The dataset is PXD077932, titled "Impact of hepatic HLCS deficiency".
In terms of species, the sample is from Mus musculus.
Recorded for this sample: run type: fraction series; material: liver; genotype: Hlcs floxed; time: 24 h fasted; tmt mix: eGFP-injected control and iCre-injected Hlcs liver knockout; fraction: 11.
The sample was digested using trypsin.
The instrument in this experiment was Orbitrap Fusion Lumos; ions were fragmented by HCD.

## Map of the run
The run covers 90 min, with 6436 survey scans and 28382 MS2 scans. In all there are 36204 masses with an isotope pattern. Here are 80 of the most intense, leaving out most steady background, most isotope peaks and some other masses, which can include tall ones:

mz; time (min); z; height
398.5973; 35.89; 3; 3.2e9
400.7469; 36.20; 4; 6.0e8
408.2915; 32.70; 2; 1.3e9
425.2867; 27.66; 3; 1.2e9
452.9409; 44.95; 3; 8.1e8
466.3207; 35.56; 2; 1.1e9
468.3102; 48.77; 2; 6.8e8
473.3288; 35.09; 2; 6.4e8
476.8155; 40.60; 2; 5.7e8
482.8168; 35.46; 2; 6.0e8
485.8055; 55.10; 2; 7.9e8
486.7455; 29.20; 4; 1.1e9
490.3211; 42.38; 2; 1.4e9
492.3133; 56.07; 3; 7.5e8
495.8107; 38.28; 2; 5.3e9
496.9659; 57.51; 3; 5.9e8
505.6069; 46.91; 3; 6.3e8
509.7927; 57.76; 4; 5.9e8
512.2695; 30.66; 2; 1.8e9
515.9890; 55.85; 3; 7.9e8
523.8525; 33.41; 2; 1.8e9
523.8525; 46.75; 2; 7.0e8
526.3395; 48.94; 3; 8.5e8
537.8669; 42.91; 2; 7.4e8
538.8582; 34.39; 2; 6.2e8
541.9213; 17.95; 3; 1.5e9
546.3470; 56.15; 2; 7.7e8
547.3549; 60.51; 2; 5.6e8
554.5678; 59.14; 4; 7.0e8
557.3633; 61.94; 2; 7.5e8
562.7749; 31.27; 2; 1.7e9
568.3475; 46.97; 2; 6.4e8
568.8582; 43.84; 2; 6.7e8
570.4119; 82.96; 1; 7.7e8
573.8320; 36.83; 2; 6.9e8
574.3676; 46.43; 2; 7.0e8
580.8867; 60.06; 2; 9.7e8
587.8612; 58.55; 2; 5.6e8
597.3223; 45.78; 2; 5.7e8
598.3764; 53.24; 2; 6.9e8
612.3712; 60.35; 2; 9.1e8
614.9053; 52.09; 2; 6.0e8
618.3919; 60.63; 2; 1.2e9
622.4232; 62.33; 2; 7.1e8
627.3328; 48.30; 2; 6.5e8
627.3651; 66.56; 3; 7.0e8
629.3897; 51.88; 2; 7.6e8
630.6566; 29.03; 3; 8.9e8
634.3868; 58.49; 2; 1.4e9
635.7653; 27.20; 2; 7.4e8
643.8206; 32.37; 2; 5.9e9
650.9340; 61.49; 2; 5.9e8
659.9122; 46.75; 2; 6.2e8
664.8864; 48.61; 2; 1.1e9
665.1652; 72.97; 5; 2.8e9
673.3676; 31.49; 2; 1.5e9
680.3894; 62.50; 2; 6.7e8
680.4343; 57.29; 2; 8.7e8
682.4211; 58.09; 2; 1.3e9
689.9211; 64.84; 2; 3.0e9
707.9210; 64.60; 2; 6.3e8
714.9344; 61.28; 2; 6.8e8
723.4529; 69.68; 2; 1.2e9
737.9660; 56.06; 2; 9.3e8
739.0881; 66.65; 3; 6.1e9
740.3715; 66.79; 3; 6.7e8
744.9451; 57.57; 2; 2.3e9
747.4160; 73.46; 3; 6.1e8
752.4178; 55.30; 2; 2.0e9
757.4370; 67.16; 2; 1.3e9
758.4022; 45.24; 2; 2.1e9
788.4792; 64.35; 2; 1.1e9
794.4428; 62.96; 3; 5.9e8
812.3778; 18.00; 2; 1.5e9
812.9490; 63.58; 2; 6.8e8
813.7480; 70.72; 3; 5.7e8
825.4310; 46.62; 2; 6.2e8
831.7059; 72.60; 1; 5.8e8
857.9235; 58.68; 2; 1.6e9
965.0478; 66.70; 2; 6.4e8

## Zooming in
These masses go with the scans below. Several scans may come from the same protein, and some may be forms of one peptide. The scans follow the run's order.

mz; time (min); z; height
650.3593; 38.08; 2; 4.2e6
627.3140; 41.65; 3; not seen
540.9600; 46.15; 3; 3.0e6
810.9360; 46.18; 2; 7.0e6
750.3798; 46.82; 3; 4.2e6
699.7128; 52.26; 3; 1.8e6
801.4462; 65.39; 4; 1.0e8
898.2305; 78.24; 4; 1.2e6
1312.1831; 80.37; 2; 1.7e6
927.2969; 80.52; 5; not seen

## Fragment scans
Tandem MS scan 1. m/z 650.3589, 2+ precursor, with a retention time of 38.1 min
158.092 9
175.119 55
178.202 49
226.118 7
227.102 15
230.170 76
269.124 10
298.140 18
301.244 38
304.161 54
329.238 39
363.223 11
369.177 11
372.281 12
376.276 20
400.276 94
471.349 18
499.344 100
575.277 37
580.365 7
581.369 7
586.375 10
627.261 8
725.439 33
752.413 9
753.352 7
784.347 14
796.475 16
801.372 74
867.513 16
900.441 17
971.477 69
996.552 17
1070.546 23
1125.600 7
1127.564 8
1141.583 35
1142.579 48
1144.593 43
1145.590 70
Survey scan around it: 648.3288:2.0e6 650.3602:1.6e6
Leading candidate: [TMT6plex]-VAVPEAAEER
Estimated probability: 99%
Protein: Eukaryotic translation initiation factor 3 subunit B (Eif3b, Q8JZQ9)
Annotation: y_1 = 175.119, y_2 = 304.161, y_5 = 575.277, y_7 = 801.372, y_8 = 900.441, y_9 = 971.477, b_1 = 329.238, b_2 = 400.276, b_3 = 499.344, b_5 = 725.439, b_6 = 796.475, b_7 = 867.513, b_8 = 996.552, b_9 = 1125.600, y_1-NH3 = 158.092, y_7-NH3 = 784.347, a_1 = 301.244, a_2 = 372.281, a_3 = 471.349, int PE = 227.102, int PEA = 298.140, int PEAA = 369.177, int PEAAEE = 627.261, whole tag = 230.170

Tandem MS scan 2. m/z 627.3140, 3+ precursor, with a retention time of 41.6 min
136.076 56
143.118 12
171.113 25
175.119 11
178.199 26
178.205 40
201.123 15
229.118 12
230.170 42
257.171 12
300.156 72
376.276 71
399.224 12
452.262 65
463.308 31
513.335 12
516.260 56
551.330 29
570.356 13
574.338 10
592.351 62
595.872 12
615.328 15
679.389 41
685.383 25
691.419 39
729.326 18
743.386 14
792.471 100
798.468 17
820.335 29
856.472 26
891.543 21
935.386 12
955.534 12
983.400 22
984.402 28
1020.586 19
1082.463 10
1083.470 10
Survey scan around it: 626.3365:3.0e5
Leading candidate: [TMT6plex]-EEDGC[Carbamidomethyl]YVIN[Deamidated]GHK[TMT6plex]
Estimated probability: 99%
Protein: Acyl-CoA dehydrogenase family member 10 (Acad10, Q8K370)
Annotation: y_1 = 376.276, y_2 = 513.335, y_2++ = 257.171, y_3 = 570.356, y_4 = 685.383, y_5 = 798.468, b_5 = 820.335, b_6 = 983.400, b_7 = 1082.463, immonium Y = 136.076, whole tag = 230.170, b_7 13C = 1083.470

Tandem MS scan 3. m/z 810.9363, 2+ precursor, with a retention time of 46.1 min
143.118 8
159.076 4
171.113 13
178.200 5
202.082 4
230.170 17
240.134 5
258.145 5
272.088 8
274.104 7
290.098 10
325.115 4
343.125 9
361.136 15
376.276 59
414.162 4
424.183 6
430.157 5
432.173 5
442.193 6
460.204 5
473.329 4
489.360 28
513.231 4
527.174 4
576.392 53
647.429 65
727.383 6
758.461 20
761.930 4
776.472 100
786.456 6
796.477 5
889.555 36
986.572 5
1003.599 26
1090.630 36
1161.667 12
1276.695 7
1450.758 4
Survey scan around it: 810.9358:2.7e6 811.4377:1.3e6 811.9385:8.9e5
Leading candidate: VASSDASNIEASIK[TMT6plex]
Estimated probability: 99%
Protein: Acyl-CoA dehydrogenase family member 10 (Acad10, Q8K370)
Annotation: y_1 = 376.276, y_2 = 489.360, y_3 = 576.392, y_4 = 647.429, y_5 = 776.472, y_6 = 889.555, y_7 = 1003.599, y_8 = 1090.630, y_9 = 1161.667, y_10 = 1276.695, y_12 = 1450.758, b_2 = 171.113, b_3 = 258.145, b_5 = 460.204, y_5-H2O = 758.461, y_7-NH3 = 986.572, b_3-H2O = 240.134, b_5-H2O = 442.193, b_6-H2O = 513.231, a_2 = 143.118, int AS = 159.076, int SN = 202.082, int SSD-H2O = 272.088, int SDA = 274.104, int SSD = 290.098, int ASSD = 361.136, whole tag = 230.170

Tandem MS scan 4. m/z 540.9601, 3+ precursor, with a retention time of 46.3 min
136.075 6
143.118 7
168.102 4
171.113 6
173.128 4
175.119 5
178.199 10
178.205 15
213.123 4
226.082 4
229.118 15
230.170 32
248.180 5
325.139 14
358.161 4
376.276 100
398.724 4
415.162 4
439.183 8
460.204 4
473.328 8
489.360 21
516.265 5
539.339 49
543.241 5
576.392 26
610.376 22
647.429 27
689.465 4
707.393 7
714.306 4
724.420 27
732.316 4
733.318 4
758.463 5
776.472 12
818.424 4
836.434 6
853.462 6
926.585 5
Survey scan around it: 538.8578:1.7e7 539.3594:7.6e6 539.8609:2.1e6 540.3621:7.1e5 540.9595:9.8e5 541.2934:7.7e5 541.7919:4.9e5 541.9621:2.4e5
The same neutral mass as scan 3, at another charge and at about the same time. Shared peaks include scan 3's b_2, b_5, y_1, y_2, y_3, y_4 and y_5.
Leading candidate: VASSDASNIEASIK[TMT6plex]
Estimated probability: 99%
Protein: Acyl-CoA dehydrogenase family member 10 (Acad10, Q8K370)
Annotation: y_1 = 376.276, y_2 = 489.360, y_3 = 576.392, y_4 = 647.429, y_5 = 776.472, b_2 = 171.113, b_5 = 460.204, b_8 = 732.316, y_5-H2O = 758.463, b_8-H2O = 714.306, a_2 = 143.118, whole tag = 230.170

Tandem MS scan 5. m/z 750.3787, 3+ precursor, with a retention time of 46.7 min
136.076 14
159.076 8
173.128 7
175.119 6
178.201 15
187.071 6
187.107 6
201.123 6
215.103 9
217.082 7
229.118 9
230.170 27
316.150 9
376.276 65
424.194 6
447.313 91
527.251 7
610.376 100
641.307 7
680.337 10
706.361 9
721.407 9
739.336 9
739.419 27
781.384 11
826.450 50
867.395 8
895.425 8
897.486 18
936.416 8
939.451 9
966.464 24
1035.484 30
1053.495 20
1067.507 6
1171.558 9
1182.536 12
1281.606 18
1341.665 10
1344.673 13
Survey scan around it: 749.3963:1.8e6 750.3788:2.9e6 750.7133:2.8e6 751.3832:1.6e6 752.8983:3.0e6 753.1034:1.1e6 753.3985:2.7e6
Leading candidate: VDQSLHTNASLDAASEYAK[TMT6plex]
Estimated probability: 99%
Protein: Neurolysin, mitochondrial (Nln, Q91YP2)
Annotation: y_1 = 376.276, y_2 = 447.313, y_3 = 610.376, y_4 = 739.419, y_5 = 826.450, y_6 = 897.486, b_2 = 215.103, b_6 = 680.337, b_7 = 781.384, b_8 = 895.425, b_9 = 966.464, b_10 = 1053.495, b_10++ = 527.251, b_12 = 1281.606, b_12++ = 641.307, y_4-H2O = 721.407, b_10-H2O = 1035.484, a_2 = 187.107, int AS = 159.076, int SL-CO = 173.128, int DA = 187.071, int SL = 201.123, int SE = 217.082, int LD = 229.118, int SLD = 316.150, int HTNA = 424.194, immonium Y = 136.076, whole tag = 230.170

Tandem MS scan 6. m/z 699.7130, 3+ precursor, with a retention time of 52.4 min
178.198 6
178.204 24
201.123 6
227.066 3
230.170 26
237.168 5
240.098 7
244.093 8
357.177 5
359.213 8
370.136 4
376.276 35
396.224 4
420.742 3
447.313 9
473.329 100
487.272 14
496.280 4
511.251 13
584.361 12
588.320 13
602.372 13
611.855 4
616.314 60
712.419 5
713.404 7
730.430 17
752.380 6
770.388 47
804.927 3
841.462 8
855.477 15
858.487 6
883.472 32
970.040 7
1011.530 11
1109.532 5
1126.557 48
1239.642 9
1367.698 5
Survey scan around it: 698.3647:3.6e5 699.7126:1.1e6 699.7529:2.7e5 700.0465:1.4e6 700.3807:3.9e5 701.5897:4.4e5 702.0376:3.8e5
Leading candidate: [TMT6plex]-EQEPGLQDLQQEPK[TMT6plex]
Estimated probability: 99%
Protein: Interferon alpha-inducible protein 27-like protein 2B (Ifi27l2b, Q8VC49)
Annotation: y_1 = 376.276, y_2 = 473.329, y_2++ = 237.168, y_3 = 602.372, y_4 = 730.430, y_5 = 858.487, b_1 = 359.213, b_2 = 487.272, b_3 = 616.314, b_5 = 770.388, b_6 = 883.472, b_7 = 1011.530, b_8 = 1126.557, b_9 = 1239.642, b_10 = 1367.698, y_3-H2O = 584.361, y_4-H2O = 712.419, y_4-NH3 = 713.404, y_5-NH3 = 841.462, y_5-H2O++ = 420.742, b_5-H2O = 752.380, b_8-NH3 = 1109.532, a_3 = 588.320, a_6 = 855.477, int QD = 244.093, int LQD = 357.177, int PGLQ = 396.224, int PGLQD = 511.251, whole tag = 230.170

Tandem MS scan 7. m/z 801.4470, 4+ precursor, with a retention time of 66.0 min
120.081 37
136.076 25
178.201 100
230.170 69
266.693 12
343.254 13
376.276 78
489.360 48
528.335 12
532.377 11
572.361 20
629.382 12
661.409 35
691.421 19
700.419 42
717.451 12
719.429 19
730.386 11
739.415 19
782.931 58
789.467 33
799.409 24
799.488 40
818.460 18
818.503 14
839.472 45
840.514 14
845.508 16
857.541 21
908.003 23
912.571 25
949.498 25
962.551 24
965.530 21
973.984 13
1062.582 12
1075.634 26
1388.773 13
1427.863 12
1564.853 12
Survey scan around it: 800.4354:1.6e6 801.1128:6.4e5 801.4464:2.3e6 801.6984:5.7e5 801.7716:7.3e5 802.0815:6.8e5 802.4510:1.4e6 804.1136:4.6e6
Leading candidate: [TMT6plex]-GLQTAVLTNNFHLSSGESFLPLDRK[TMT6plex]
Estimated probability: 98%
Protein: Acyl-CoA dehydrogenase family member 10 (Acad10, Q8K370)
Annotation: y_1 = 376.276, y_2 = 532.377, y_2++ = 266.693, y_5 = 857.541, y_11++ = 739.415, y_12 = 1564.853, y_12++ = 782.931, y_13++ = 839.472, y_14++ = 908.003, b_3 = 528.335, b_4 = 629.382, b_5 = 700.419, b_6 = 799.488, b_7 = 912.571, b_11 = 1388.773, y_5-NH3 = 840.514, immonium F = 120.081, whole tag = 230.170

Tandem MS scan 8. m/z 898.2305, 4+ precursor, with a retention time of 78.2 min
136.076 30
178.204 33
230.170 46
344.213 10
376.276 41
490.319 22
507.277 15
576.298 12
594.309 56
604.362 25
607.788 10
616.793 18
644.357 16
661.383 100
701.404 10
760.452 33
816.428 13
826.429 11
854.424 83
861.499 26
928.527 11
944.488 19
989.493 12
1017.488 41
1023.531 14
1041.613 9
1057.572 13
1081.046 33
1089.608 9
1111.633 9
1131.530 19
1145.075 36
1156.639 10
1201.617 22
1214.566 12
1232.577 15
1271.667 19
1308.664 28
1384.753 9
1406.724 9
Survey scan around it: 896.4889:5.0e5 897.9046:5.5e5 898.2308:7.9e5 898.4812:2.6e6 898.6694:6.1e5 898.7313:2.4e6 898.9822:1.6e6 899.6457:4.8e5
Leading candidate: [TMT6plex]-NYSPYYNTIDDLK[TMT6plex]DQIVDLTVGNNK[TMT6plex]
Estimated probability: 99%
Protein: Keratin, type I cytoskeletal 9 (KRT9, P35527, Homo sapiens) (or a close relative), a common contaminant
Annotation: y_1 = 376.276, y_2 = 490.319, y_3 = 604.362, y_4 = 661.383, y_5 = 760.452, y_6 = 861.499, y_8 = 1089.608, b_1 = 344.213, b_2 = 507.277, b_3 = 594.309, b_5 = 854.424, b_6 = 1017.488, b_7 = 1131.530, b_8 = 1232.577, b_13++ = 1023.531, b_14++ = 1081.046, b_15++ = 1145.075, b_16++ = 1201.617, b_18++ = 1308.664, y_4-NH3 = 644.357, b_3-H2O = 576.298, b_8-H2O = 1214.566, b_20-H2O++ = 1406.724, a_5 = 826.429, a_6 = 989.493, int DDLK[TMT6plex] = 701.404, immonium Y = 136.076, whole tag = 230.170

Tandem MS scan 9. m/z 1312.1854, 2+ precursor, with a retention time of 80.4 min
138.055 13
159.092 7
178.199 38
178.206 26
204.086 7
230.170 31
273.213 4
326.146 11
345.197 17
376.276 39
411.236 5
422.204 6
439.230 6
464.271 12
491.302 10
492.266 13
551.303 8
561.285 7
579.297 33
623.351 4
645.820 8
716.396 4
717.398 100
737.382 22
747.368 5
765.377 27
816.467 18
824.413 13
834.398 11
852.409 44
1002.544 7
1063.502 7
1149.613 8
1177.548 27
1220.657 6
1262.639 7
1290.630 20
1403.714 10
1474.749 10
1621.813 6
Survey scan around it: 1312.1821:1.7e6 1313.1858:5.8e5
Leading candidate: [TMT6plex]-DFSWSPGGNIIAFWVPEDK[TMT6plex]
Estimated probability: 99%
Protein: Eukaryotic translation initiation factor 3 subunit B (Eif3b, Q8JZQ9)
Annotation: y_1 = 376.276, y_2 = 491.302, y_4 = 717.398, y_5 = 816.467, y_6 = 1002.544, y_7 = 1149.613, y_8 = 1220.657, b_1 = 345.197, b_2 = 492.266, b_3 = 579.297, b_4 = 765.377, b_5 = 852.409, b_8 = 1063.502, b_9 = 1177.548, b_10 = 1290.630, b_11 = 1403.714, b_12 = 1474.749, b_13 = 1621.813, b_3-H2O = 561.285, b_4-H2O = 747.368, b_5-H2O = 834.398, a_2 = 464.271, a_3 = 551.303, a_4 = 737.382, a_5 = 824.413, a_10 = 1262.639, int PGGN = 326.146, int PGGNI = 439.230, immonium W = 159.092, whole tag = 230.170

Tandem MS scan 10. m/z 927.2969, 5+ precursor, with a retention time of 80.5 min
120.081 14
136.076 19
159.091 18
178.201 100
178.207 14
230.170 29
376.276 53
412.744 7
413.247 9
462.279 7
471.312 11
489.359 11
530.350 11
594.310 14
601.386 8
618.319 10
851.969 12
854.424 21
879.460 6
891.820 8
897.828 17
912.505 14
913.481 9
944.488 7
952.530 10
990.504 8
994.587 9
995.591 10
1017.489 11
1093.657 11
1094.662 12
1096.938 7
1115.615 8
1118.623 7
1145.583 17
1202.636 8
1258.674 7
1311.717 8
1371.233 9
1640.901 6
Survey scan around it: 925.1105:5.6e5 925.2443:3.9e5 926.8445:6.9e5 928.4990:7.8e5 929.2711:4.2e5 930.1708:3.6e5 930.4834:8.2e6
Leading candidate: [TMT6plex]-NYSPYYNTIDDLK[TMT6plex]DQIVDLTVGNNK[TMT6plex]TLLDIDNTR isolated at M+1
Estimated probability: 60%
Competing matches: another sequence or form - 40%
Protein: Keratin, type I cytoskeletal 9 (KRT9, P35527, Homo sapiens) (or a close relative), a common contaminant, if the peptide is right
Annotation: y_5 = 618.319, y_13++ = 851.969, y_18++ = 1115.615, b_3 = 594.310, b_5 = 854.424, b_6 = 1017.489, immonium Y = 136.076, whole tag = 230.170

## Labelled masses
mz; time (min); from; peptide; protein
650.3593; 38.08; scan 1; [TMT6plex]-VAVPEAAEER; Eif3b
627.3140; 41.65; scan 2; [TMT6plex]-EEDGC[Carbamidomethyl]YVIN[Deamidated]GHK[TMT6plex]; Acad10
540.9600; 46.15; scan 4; VASSDASNIEASIK[TMT6plex]; Acad10
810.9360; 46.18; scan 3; VASSDASNIEASIK[TMT6plex]; Acad10
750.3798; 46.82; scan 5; VDQSLHTNASLDAASEYAK[TMT6plex]; Nln
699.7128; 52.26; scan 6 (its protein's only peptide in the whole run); [TMT6plex]-EQEPGLQDLQQEPK[TMT6plex]; Ifi27l2b (rests on one peptide)
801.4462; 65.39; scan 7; [TMT6plex]-GLQTAVLTNNFHLSSGESFLPLDRK[TMT6plex]; Acad10
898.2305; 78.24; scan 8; [TMT6plex]-NYSPYYNTIDDLK[TMT6plex]DQIVDLTVGNNK[TMT6plex]; KRT9 of Homo sapiens (or a close relative), a contaminant
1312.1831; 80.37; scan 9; [TMT6plex]-DFSWSPGGNIIAFWVPEDK[TMT6plex]; Eif3b
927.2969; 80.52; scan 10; [TMT6plex]-NYSPYYNTIDDLK[TMT6plex]DQIVDLTVGNNK[TMT6plex]TLLDIDNTR isolated at M+1 (uncertain); KRT9 of Homo sapiens (or a close relative), a contaminant, if the peptide is right

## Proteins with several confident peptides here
- Scans 1 and 9: 2 peptides of Eukaryotic translation initiation factor 3 subunit B (Eif3b, Q8JZQ9). These scans cover residues 7-16 and 458-476 of its 803 residues.
- Scans 2, 3, 4 and 7: 3 peptides of Acyl-CoA dehydrogenase family member 10 (Acad10, Q8K370). These scans cover residues 149-173 and 799-824 of its 1069 residues.